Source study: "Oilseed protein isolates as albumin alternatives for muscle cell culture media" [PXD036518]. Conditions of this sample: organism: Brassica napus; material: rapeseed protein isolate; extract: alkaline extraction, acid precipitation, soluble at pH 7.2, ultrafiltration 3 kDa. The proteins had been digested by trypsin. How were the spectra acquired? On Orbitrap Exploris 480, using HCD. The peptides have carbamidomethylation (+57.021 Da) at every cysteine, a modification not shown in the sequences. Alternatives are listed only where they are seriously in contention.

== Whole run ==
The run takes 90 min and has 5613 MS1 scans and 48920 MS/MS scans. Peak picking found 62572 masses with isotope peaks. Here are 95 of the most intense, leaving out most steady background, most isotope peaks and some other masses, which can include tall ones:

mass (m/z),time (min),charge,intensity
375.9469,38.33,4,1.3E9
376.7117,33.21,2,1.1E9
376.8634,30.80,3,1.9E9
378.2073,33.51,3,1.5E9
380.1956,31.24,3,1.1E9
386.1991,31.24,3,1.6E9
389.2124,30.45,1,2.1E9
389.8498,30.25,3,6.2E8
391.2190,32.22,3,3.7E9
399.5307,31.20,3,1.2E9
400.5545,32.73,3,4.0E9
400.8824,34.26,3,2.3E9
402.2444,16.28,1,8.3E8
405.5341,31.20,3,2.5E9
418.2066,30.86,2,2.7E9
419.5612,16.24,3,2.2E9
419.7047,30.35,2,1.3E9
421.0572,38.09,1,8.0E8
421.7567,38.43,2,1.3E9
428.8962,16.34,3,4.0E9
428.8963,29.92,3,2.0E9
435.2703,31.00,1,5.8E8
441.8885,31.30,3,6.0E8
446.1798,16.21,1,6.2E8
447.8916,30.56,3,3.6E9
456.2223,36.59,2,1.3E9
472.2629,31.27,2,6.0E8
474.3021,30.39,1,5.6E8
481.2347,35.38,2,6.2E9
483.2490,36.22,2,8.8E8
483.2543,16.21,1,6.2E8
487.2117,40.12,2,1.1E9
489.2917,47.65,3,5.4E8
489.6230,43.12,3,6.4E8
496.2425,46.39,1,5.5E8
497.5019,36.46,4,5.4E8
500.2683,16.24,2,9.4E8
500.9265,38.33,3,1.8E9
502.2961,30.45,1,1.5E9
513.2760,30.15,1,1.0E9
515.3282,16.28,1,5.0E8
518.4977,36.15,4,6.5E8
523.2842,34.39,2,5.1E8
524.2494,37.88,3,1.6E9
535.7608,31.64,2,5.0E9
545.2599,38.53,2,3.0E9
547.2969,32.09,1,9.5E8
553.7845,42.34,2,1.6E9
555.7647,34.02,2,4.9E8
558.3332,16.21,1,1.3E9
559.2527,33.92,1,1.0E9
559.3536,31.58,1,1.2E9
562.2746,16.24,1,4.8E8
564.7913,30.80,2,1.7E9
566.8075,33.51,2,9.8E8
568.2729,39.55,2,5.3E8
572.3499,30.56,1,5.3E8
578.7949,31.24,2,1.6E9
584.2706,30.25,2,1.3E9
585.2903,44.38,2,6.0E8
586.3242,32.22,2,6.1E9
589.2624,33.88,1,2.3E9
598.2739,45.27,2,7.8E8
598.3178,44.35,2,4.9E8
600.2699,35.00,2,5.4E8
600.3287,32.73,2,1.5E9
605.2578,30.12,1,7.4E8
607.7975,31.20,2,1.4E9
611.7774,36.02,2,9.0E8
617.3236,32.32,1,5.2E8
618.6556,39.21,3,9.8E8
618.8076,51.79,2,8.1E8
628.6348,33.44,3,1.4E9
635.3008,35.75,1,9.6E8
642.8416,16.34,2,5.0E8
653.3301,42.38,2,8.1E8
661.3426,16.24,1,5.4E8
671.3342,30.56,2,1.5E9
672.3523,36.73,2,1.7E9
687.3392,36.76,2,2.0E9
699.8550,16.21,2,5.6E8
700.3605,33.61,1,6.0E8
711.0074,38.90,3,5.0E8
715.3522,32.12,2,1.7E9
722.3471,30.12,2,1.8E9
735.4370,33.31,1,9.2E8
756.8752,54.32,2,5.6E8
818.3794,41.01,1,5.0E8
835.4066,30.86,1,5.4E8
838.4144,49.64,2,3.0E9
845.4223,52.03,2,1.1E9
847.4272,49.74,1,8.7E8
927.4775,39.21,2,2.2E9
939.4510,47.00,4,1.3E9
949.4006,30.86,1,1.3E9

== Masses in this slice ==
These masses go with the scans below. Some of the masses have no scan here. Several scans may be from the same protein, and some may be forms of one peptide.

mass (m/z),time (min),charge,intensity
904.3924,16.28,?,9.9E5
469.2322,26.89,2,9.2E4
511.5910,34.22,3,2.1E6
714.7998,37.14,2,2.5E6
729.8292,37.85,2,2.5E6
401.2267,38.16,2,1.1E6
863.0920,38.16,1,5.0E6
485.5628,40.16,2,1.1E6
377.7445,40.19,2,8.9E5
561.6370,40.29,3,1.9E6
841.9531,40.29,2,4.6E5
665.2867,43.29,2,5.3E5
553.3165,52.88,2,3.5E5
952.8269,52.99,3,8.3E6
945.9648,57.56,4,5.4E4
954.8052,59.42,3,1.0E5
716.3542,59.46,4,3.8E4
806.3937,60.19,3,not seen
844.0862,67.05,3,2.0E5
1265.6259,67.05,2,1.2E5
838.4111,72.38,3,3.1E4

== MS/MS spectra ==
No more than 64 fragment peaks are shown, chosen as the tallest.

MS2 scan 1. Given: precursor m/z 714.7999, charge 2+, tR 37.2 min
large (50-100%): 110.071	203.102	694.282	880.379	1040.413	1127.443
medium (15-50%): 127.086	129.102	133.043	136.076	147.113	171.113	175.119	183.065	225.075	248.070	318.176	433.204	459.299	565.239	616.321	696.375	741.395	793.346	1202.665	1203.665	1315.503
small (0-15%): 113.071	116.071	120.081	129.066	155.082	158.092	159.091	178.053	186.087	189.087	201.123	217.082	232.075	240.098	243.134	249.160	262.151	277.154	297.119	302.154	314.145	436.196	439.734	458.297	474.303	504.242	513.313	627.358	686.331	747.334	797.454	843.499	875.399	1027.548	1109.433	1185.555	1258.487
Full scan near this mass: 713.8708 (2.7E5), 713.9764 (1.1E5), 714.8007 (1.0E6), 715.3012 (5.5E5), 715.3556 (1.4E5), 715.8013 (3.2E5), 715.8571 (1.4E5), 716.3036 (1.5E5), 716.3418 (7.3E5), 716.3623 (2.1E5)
Proposed sequence: LGMSCSVEECTR
Chance of being right: 0.99
Annotated peaks:
immonium C(cam)	133.043
y1-NH3	158.092
b2	171.113
y1	175.119
b3	302.154
y3	436.196
y4	565.239
y5	694.282
y6	793.346
y7	880.379
y8	1040.413
y9-H2O	1109.433
y9	1127.443
y10	1258.487
y11	1315.503

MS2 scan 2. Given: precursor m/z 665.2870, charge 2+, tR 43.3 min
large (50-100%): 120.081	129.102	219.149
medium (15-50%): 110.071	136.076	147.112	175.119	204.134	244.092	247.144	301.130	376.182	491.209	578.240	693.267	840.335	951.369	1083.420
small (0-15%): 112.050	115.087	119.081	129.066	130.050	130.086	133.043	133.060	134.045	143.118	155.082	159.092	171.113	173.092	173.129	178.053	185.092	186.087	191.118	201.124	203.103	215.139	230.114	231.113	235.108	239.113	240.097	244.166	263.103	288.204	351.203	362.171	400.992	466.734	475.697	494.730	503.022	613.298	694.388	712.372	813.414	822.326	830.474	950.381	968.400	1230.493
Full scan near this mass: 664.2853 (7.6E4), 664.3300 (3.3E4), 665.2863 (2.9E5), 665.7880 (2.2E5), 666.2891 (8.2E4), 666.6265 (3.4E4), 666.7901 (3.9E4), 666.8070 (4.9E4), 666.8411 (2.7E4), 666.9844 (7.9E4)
Proposed sequence: VFDQFDSN(deam)GDGK
Chance of being right: 0.99
Annotated peaks:
immonium F	120.081
y1-H2O	129.102
y1-NH3	130.086
y1	147.112
y2	204.134
a2	219.149
int(FD-CO)	235.108
int(DQ)	244.092
b2	247.144
int(FD)	263.103
b3	362.171
y4	376.182
y9-H2O^2	475.697
y5	491.209
y6	578.240
y7	693.267
b7-NH3	822.326
y8	840.335
y9-H2O	950.381
y9-NH3	951.369
y9	968.400
y10	1083.420
y11	1230.493

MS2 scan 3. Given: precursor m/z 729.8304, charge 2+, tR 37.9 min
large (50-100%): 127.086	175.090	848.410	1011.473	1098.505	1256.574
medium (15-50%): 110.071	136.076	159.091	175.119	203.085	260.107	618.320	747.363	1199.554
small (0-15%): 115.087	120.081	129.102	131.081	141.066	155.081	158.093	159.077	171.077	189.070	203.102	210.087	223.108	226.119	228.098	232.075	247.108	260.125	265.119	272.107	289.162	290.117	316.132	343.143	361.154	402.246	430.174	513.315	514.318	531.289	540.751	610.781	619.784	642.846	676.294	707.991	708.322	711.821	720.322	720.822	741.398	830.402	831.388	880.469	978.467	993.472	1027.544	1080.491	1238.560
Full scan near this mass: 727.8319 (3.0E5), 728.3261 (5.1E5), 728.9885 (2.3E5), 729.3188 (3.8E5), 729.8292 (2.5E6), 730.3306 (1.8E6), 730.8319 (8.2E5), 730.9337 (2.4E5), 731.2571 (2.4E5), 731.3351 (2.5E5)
Proposed sequence: AMGTSYTESELNR
Chance of being right: 0.99
Annotated peaks:
int(GT-CO)	131.081
immonium Y	136.076
int(GT-H2O)	141.066
y1-NH3	158.093
int(GT)	159.077
a2	175.090
y1	175.119
int(MG)	189.070
b2	203.085
int(YT-H2O)	247.108
b3	260.107
int(YT)	265.119
int(MGT-H2O)	272.107
y2	289.162
int(MGT)	290.117
b4-H2O	343.143
b4	361.154
y3	402.246
b5-H2O	430.174
y4	531.289
y9-H2O^2	540.751
y5	618.320
y11-H2O^2	619.784
parent-H2O^2	720.822
y6	747.363
y7-H2O	830.402
y7-NH3	831.388
y7	848.410
y8-H2O	993.472
y8	1011.473
y9-H2O	1080.491
y9	1098.505
y10	1199.554
y11-H2O	1238.560
y11	1256.574

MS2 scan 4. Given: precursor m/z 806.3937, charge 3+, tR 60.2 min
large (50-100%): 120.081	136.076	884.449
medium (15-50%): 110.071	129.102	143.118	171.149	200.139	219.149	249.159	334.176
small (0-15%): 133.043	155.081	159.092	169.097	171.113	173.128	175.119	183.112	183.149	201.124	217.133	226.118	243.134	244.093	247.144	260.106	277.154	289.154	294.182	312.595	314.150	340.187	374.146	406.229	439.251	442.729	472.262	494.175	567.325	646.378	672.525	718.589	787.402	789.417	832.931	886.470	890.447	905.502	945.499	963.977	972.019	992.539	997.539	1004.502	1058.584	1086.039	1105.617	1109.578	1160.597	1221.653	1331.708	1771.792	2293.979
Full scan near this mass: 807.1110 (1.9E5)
Proposed sequence: VFDQFDSN(deam)GDGKISVGELGGVFK at M+1
Chance of being right: 0.90
Annotated peaks:
immonium F	120.081
y1-H2O	129.102
a2	219.149
b2	247.144
y2-NH3	277.154
y2	294.182
a3	334.176
y16^2	789.417
y17^2	832.931
y18^2	890.447
y9	905.502
y19^2	963.977
y10	992.539
y11	1105.617

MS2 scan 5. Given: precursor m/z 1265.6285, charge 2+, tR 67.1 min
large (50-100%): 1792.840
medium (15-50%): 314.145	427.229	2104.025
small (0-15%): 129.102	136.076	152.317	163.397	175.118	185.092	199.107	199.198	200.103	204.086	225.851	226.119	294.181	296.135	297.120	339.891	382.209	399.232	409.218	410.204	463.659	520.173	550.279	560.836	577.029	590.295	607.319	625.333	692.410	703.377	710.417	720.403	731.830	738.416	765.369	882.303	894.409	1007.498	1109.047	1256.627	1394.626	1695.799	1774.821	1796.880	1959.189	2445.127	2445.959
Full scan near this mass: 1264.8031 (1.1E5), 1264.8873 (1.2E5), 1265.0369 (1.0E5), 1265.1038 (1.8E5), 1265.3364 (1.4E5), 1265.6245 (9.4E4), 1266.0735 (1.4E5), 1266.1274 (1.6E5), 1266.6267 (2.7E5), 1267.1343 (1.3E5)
Proposed sequence: QANLPTIPSTLEEELETNPFMR
Chance of being right: 0.99
Annotated peaks:
y1	175.118
int(PS)	185.092
int(PT)	199.107
b2	200.103
b3-H2O	296.135
b3-NH3	297.120
b3	314.145
a4	399.232
b4-H2O	409.218
b4-NH3	410.204
b4	427.229
y4	550.279
b6-H2O	607.319
b6	625.333
a7	710.417
b7-H2O	720.403
b7	738.416
y6	765.369
y7	894.409
y8	1007.498
parent-H2O^2	1256.627
y11	1394.626
y14	1695.799
y15-H2O	1774.821
y15	1792.840
y18	2104.025

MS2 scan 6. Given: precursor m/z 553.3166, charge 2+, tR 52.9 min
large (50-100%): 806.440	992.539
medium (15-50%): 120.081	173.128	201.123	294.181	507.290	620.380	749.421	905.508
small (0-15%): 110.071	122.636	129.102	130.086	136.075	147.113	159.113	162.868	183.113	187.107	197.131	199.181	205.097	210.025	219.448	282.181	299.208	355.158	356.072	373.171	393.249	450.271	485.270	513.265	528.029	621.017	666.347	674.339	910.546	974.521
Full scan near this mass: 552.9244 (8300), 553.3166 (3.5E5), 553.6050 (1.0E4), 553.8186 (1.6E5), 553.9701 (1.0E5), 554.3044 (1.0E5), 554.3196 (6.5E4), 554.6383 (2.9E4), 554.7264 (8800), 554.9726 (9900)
Proposed sequence: ISVGELGGVFK
Chance of being right: 0.99
Annotated peaks:
immonium F	120.081
y1-H2O	129.102
y1-NH3	130.086
y1	147.113
int(SV-CO)	159.113
a2	173.128
b2-H2O	183.113
int(SV)	187.107
b2	201.123
b3-H2O	282.181
y2	294.181
int(SVGE)	373.171
y3	393.249
y4	450.271
y5	507.290
y6	620.380
y7	749.421
y8	806.440
y9	905.508
y10-H2O	974.521
y10	992.539

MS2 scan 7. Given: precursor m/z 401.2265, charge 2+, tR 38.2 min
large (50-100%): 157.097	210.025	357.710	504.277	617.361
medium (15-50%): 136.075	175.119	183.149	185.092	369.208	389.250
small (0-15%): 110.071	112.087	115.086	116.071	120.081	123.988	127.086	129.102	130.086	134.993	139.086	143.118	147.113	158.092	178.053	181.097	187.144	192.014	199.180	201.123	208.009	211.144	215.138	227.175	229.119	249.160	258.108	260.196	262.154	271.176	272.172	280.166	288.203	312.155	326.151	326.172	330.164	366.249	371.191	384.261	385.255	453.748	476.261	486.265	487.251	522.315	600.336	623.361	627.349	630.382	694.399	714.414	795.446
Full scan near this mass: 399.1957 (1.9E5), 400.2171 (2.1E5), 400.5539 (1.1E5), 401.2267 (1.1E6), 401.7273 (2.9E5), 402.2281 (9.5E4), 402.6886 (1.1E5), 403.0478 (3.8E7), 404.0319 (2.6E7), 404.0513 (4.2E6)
Proposed sequence: SPIDTLR
Chance of being right: 0.99
Annotated peaks:
immonium R-NH3	112.087
a2	157.097
y1-NH3	158.092
y1	175.119
int(PI-CO)	183.149
b2	185.092
int(TL-CO)	187.144
int(ID-CO)	201.123
int(PI)	211.144
int(TL)	215.138
int(ID)	229.119
y2-NH3	271.176
b3-H2O	280.166
y2	288.203
int(IDT-H2O)	312.155
int(PID)	326.172
int(IDT)	330.164
y6^2	357.710
y3	389.250
y4-H2O	486.265
y4-NH3	487.251
y4	504.277
y5-NH3	600.336
y5	617.361
y6	714.414

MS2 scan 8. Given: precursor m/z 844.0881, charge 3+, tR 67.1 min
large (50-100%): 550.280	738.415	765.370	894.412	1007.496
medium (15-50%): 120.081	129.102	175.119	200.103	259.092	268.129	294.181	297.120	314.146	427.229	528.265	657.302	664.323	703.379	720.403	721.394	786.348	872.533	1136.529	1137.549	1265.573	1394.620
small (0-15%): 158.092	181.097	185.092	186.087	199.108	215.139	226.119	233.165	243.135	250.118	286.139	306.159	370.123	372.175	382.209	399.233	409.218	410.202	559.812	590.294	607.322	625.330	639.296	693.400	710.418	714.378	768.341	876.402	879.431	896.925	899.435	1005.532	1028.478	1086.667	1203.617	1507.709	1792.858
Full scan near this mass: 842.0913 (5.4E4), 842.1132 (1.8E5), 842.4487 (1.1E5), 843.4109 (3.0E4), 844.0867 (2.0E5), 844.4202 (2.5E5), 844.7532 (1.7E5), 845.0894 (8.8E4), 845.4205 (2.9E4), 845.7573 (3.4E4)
The same neutral mass as scan 5, in a different charge state and at about the same time. Recurring here: scan 5's b6, b7, y1, y4, y6, y7, y8 and y11.
Proposed sequence: QANLPTIPSTLEEELETNPFMR
Chance of being right: 0.99
Annotated peaks:
immonium F	120.081
y1-NH3	158.092
y1	175.119
int(PT-H2O)	181.097
int(PS)	185.092
int(AN)	186.087
int(PT)	199.108
b2	200.103
int(TI)	215.139
int(LE)	243.135
int(EE)	259.092
int(PST-H2O)	268.129
int(PST)	286.139
b3-NH3	297.120
y2	306.159
b3	314.146
int(LEE)	372.175
a4	399.233
b4-H2O	409.218
b4-NH3	410.202
b4	427.229
int(PSTLE)	528.265
y4	550.280
b6-H2O	607.322
b6	625.330
y5	664.323
a7	710.418
b7-H2O	720.403
b7-NH3	721.394
b7	738.415
y6	765.370
y7-H2O	876.402
y7	894.412
y15^2	896.925
b10-H2O	1005.532
y8	1007.496
y9	1136.529
y10	1265.573
y11	1394.620
y12	1507.709

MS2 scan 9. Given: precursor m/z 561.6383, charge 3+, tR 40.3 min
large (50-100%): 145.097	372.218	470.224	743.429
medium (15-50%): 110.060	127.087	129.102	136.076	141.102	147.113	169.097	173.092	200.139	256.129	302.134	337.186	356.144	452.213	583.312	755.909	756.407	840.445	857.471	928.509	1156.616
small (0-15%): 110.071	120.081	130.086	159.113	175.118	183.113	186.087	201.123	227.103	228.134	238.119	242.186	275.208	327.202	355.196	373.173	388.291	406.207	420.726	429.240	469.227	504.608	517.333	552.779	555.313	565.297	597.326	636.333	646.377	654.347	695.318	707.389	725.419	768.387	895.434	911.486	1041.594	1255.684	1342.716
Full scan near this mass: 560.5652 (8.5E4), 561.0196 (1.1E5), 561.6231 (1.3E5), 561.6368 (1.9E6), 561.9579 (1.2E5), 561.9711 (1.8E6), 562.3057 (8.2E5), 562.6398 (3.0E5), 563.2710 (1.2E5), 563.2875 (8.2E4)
Proposed sequence: ATPASVDIANPEELKK
Chance of being right: 0.99
Annotated peaks:
y1-H2O	129.102
y1-NH3	130.086
int(PA-CO)	141.102
a2	145.097
y1	147.113
int(PA)	169.097
b2	173.092
int(AN)	186.087
int(PE)	227.103
int(PAS-H2O)	238.119
int(LK)	242.186
int(PAS)	256.129
y2	275.208
int(SVD)	302.134
int(PASV)	355.196
int(PEE)	356.144
y6^2	372.218
int(ASVD)	373.173
y3	388.291
y7-NH3^2	420.726
y7^2	429.240
int(PEEL)	469.227
int(PASVD)	470.224
y4	517.333
int(PASVDI)	583.312
int(PEELK)	597.326
y5	646.377
y13^2	707.389
y6-H2O	725.419
y6	743.429
y14^2	755.909
y14^2+i	756.407
y7-NH3	840.445
y7	857.471
y8-NH3	911.486
y8	928.509
y9	1041.594
y10	1156.616
y11	1255.684
y12	1342.716

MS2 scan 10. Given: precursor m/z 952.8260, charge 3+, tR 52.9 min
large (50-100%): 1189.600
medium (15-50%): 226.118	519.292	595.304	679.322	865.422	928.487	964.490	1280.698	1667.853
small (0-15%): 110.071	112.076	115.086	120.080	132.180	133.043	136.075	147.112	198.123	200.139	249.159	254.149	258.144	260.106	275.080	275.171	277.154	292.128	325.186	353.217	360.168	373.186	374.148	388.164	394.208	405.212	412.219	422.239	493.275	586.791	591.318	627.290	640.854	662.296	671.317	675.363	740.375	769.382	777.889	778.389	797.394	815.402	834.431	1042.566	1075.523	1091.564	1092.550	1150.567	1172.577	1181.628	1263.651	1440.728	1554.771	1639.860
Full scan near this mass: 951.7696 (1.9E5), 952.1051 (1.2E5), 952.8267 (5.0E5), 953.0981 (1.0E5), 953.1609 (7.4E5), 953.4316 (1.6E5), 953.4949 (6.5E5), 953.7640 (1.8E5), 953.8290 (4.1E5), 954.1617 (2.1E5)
Proposed sequence: IYQTATHLPRVCNIPQVSVCPFQK
Chance of being right: 0.75
Annotated peaks:
immonium H	110.071
immonium F	120.080
immonium C(cam)	133.043
immonium Y	136.075
y1	147.112
int(PQ-CO)	198.123
int(PQ)	226.118
a2	249.159
y2-NH3	258.144
int(VC)	260.106
int(CN)	275.080
y2	275.171
b2	277.154
int(YQ)	292.128
int(NIP)	325.186
int(PFQ)	373.186
int(VCN)	374.148
int(CNI)	388.164
b3	405.212
int(PQVS)	412.219
y3	422.239
y4	519.292
y10-NH3^2	586.791
b10^2	591.318
y10^2	595.304
b11^2	640.854
y5-NH3	662.296
int(PQVSVC)	671.317
y5	679.322
b13-NH3^2	769.382
b13^2	777.889
y6	778.389
b7-H2O	797.394
b7	815.402
b14^2	834.431
y7	865.422
b8	928.487
y8	964.490
y9-NH3	1075.523
y9	1092.550
y10-NH3	1172.577
b10	1181.628
y10	1189.600
b11	1280.698
b12	1440.728
b13	1554.771
a14	1639.860
b14	1667.853

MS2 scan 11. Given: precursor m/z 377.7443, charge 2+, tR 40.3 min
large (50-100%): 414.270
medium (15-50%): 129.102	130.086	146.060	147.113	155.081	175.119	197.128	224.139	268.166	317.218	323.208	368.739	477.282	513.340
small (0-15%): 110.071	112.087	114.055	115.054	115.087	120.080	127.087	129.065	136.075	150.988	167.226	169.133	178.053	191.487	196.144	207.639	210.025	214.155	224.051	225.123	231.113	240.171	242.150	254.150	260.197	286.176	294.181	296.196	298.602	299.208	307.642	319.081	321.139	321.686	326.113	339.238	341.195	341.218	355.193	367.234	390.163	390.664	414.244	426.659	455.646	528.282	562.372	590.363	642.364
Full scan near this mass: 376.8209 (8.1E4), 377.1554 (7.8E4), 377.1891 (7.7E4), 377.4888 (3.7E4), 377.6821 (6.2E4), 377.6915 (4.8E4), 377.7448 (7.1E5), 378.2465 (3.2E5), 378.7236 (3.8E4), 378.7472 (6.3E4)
Proposed sequence: QLVPGIK
Chance of being right: 0.80
Annotated peaks:
int(PG-CO)	127.087
y1-H2O	129.102
y1-NH3	130.086
y1	147.113
int(PG)	155.081
int(VP-CO)	169.133
int(VP)	197.128
y4^2	207.639
a2	214.155
b2-H2O	224.139
b2-NH3	225.123
b2	242.150
int(VPG)	254.150
y2	260.197
int(PGI)	268.166
y3-H2O	299.208
y3	317.218
b3-H2O	323.208
b3	341.218
int(LVPG)	367.234
parent-H2O^2	368.739
y4	414.270
b5-H2O	477.282
y5	513.340
b6-H2O	590.363

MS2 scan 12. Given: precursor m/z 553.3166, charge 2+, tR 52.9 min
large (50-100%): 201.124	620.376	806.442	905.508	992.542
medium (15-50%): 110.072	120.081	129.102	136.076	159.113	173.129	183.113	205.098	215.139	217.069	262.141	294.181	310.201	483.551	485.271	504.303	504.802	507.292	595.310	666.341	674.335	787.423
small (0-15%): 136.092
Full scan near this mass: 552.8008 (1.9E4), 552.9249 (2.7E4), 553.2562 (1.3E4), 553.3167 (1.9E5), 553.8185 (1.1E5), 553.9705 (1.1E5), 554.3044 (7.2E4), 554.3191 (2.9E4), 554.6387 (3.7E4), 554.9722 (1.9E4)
Same precursor as scan 6 and at about the same time. The peaks in common include that scan's b2, y2, y5, y6, y8, y9 and y10.
Proposed sequence: ISVGELGGVFK
Chance of being right: 0.99
Annotated peaks:
immonium F	120.081
y1-H2O	129.102
a2	173.129
b2-H2O	183.113
b2	201.124
y2	294.181
y5	507.292
y6	620.376
y8	806.442
y9	905.508
y10	992.542

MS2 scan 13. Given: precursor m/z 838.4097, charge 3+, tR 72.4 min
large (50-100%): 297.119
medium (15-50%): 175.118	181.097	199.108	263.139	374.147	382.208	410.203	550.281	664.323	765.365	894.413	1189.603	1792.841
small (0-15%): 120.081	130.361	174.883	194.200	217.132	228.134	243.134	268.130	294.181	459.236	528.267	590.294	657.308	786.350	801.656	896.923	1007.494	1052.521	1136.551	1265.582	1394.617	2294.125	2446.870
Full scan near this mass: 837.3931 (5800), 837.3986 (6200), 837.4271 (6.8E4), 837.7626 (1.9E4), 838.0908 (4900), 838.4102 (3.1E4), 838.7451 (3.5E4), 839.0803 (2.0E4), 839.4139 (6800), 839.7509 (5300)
Relative to scan 5, this peptide measures about 17.04 Da lighter. Recurring here: that scan's y1, y4, y6, y7, y8, y11 and y15. Shifted by that mass: that scan's b3 to 297.119, b4 to 410.203.
Proposed sequence: (pyro)-QANLPTIPSTLEEELETNPFMR
Chance of being right: 0.99
Annotated peaks:
immonium F	120.081
y1	175.118
int(PT-H2O)	181.097
int(PT)	199.108
int(NL)	228.134
int(LE)	243.134
b3	297.119
a4	382.208
b4	410.203
int(PSTLE)	528.267
y4	550.281
b6-H2O	590.294
int(PSTLEE)	657.308
y5	664.323
y6	765.365
y7	894.413
y15^2	896.923
y8	1007.494
y18^2	1052.521
y9	1136.551
y10	1265.582
y11	1394.617
y15	1792.841

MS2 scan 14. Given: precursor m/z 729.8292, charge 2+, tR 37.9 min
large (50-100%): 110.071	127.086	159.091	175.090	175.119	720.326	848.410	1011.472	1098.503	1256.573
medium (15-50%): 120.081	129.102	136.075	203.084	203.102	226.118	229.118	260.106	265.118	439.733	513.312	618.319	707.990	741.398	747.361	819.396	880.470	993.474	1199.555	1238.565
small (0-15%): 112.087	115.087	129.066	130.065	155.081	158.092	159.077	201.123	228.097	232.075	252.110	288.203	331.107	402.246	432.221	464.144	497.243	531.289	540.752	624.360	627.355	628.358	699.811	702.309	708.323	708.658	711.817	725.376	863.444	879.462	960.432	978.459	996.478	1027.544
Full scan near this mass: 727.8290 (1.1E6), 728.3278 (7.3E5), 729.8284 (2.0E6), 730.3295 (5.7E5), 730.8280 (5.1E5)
The same precursor as scan 3 and at about the same time. Shared peaks include that scan's y4, y5, y6, y7, y8, y9, y10 and y11.
Proposed sequence: AMGTSYTESELNR
Chance of being right: 0.99
Annotated peaks:
immonium R-NH3	112.087
immonium Y	136.075
y1-NH3	158.092
int(GT)	159.077
a2	175.090
y1	175.119
b2	203.084
b3	260.106
int(YT)	265.118
y3	402.246
y4	531.289
y9-H2O^2	540.752
y5	618.319
y6	747.361
y7	848.410
y8	1011.472
y9	1098.503
y10	1199.555
y11-H2O	1238.565
y11	1256.573

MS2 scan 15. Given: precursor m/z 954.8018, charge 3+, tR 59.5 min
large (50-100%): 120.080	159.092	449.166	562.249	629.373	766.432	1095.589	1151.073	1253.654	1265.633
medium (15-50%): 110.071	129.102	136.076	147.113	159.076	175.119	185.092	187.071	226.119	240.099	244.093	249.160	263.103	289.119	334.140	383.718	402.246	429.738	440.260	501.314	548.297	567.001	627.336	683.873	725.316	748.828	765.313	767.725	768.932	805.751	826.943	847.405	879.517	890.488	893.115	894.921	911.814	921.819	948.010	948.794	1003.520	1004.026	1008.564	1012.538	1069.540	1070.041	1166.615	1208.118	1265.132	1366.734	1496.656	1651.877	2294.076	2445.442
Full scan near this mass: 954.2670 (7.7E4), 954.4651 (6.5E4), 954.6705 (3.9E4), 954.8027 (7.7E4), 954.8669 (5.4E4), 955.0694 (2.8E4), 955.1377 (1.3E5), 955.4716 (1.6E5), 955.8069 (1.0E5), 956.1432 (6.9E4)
Proposed sequence: DAFDLYDQDKN(deam)GLISASELHQVLNR
Chance of being right: 0.98
Annotated peaks:
immonium H	110.071
immonium F	120.080
immonium Y	136.076
a2	159.076
y1	175.119
b2	187.071
int(DQ)	244.093
int(FD)	263.103
b3	334.140
y6^2	383.718
y3	402.246
y7^2	440.260
b4	449.166
y4	501.314
y9^2	548.297
b5	562.249
y11^2	627.336
y5	629.373
y12^2	683.873
b6	725.316
b13^2	748.828
y6	766.432
y14^2	768.932
y7	879.517
y16^2	890.488
y17^2	948.010
parent-H2O^3	948.794
y18-NH3^2	1003.520
y18-NH3^2+i	1004.026
y8	1008.564
y19^2	1069.540
y19^2+i	1070.041
y9	1095.589
y20^2	1151.073
y10	1166.615
y11	1253.654
y22^2	1265.132
y22^2+i	1265.633
y12	1366.734
b13	1496.656
y15	1651.877

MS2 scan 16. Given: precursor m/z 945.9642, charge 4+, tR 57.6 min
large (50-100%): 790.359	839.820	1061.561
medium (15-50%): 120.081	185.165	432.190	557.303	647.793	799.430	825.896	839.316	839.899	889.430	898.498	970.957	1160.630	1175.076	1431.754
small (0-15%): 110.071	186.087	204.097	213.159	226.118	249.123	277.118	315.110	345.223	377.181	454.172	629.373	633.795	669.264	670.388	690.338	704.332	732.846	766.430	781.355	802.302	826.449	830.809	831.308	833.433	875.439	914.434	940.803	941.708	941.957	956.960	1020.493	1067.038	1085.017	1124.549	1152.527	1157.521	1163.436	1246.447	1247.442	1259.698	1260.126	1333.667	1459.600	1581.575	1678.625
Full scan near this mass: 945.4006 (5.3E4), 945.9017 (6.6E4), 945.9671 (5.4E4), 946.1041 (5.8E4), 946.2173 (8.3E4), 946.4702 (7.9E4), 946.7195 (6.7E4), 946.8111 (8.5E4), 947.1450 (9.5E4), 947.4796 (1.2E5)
Proposed sequence: SSSTASEIRDAFDLYDQDKN(deam)GLISASELHQVLNR
Chance of being right: 0.45
Annotated peaks:
immonium H	110.071
immonium F	120.081
y5	629.373
y6	766.430
y15^2	826.449
parent-NH3^4	941.708
parent-NH3^4+i	941.957

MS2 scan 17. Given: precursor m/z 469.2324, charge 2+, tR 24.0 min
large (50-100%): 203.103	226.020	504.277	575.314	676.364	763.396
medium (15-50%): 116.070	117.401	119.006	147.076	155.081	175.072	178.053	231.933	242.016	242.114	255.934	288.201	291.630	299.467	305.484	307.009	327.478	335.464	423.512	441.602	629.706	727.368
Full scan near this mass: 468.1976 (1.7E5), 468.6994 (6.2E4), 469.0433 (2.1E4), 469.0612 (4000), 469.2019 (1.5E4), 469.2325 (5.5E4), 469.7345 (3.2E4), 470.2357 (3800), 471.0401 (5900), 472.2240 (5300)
Proposed sequence: SSSTASEIR
Chance of being right: 0.99
Annotated peaks:
a2	147.076
b2	175.072
y2	288.201
y4	504.277
y5	575.314
y6	676.364
y7	763.396

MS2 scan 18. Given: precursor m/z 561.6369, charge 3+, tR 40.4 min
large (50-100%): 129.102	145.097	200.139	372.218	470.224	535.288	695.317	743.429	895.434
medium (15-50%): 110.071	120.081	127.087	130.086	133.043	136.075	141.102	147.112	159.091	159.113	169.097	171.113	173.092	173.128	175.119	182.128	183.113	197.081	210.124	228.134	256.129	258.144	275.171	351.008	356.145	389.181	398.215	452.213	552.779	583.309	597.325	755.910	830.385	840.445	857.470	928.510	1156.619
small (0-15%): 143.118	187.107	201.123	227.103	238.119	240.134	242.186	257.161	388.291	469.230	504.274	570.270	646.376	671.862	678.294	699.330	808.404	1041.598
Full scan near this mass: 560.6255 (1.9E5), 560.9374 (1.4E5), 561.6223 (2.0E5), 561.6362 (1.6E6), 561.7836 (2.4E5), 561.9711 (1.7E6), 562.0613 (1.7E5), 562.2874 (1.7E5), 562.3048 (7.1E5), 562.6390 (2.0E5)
The same precursor as scan 9 and at about the same time. The peaks in common include that scan's y5, y6, y6^2, y7, y8, y9, y10 and y14^2.
Proposed sequence: ATPASVDIANPEELKK
Chance of being right: 0.99
Annotated peaks:
y1-H2O	129.102
y1-NH3	130.086
a2	145.097
y1	147.112
b2	173.092
int(PAS-H2O)	238.119
int(ASV-H2O)	240.134
int(PAS)	256.129
int(ASV)	258.144
int(PEE)	356.145
y6^2	372.218
y3	388.291
int(PEEL)	469.230
int(PASVD)	470.224
y14^3	504.274
int(PASVDI)	583.309
int(PEELK)	597.325
y5	646.376
y12^2	671.862
y6	743.429
y14^2	755.910
y7-NH3	840.445
y7	857.470
y8	928.510
y9	1041.598
y10	1156.619

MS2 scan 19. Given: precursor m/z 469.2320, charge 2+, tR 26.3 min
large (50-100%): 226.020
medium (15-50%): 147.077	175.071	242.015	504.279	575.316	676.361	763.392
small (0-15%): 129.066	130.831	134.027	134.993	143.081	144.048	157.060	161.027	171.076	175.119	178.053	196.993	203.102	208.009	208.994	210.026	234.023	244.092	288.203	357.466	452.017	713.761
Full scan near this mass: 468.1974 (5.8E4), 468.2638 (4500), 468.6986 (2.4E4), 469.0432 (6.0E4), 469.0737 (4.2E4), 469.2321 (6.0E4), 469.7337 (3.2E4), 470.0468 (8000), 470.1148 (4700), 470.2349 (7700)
The same precursor as scan 17, but 2 min later. The peaks in common include scan 17's b2, y2, y4, y5, y6 and y7.
Proposed sequence: SSSTASEIR
Chance of being right: 0.99
Annotated peaks:
a2	147.077
b2-H2O	157.060
b2	175.071
y1	175.119
b3-H2O	244.092
y2	288.203
y4	504.279
y5	575.316
y6	676.361
y7	763.392

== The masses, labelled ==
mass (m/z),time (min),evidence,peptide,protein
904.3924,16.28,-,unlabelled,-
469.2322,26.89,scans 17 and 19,SSSTASEIR,hypothetical protein (A0A816U473)
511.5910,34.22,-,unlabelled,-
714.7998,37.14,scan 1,LGMSCSVEECTR,hypothetical protein (A0A816U473)
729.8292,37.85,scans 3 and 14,AMGTSYTESELNR,hypothetical protein (A0A816U473)
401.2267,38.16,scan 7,SPIDTLR,hydroxyacylglutathione hydrolase (A0ABQ7ZLN5)
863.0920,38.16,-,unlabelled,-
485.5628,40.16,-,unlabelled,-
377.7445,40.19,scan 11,QLVPGIK (uncertain),"hydroxyacylglutathione hydrolase (A0ABQ7ZLN5), if the peptide is right"
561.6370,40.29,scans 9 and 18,ATPASVDIANPEELKK,hypothetical protein (A0A816U473)
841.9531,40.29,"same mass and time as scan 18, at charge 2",ATPASVDIANPEELKK,hypothetical protein (A0A816U473)
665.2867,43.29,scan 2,VFDQFDSN(deam)GDGK,hypothetical protein (A0A816U473)
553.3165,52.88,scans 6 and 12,ISVGELGGVFK,hypothetical protein (A0A816U473)
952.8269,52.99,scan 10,IYQTATHLPRVCNIPQVSVCPFQK (uncertain),-
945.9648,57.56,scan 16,SSSTASEIRDAFDLYDQDKN(deam)GLISASELHQVLNR (only a guess),"hypothetical protein (A0A816U473), if the peptide is right"
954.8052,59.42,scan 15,DAFDLYDQDKN(deam)GLISASELHQVLNR,hypothetical protein (A0A816U473)
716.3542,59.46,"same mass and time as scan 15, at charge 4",DAFDLYDQDKN(deam)GLISASELHQVLNR,hypothetical protein (A0A816U473)
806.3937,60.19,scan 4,VFDQFDSN(deam)GDGKISVGELGGVFK at M+1,hypothetical protein (A0A816U473)
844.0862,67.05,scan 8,QANLPTIPSTLEEELETNPFMR,hydroxyacylglutathione hydrolase (A0ABQ7ZLN5)
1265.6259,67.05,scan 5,QANLPTIPSTLEEELETNPFMR,hydroxyacylglutathione hydrolase (A0ABQ7ZLN5)
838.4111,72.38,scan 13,(pyro)-QANLPTIPSTLEEELETNPFMR,hydroxyacylglutathione hydrolase (A0ABQ7ZLN5)

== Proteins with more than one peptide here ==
- Scans 1, 2, 3, 4, 6, 9, 12, 14, 15, 17, 18 and 19: 8 peptides of hypothetical protein (DARMORV10_C08P18480.1, A0A816U473). These scans cover residues 11-62 and 86-131 of its 177 residues. Scan 16 may belong here too.
- Scans 5, 7, 8 and 13: 2 peptides of hydroxyacylglutathione hydrolase (HID58_068556, A0ABQ7ZLN5). These scans cover residues 206-227 and 241-247 of its 258 residues. Scan 11 may belong here too.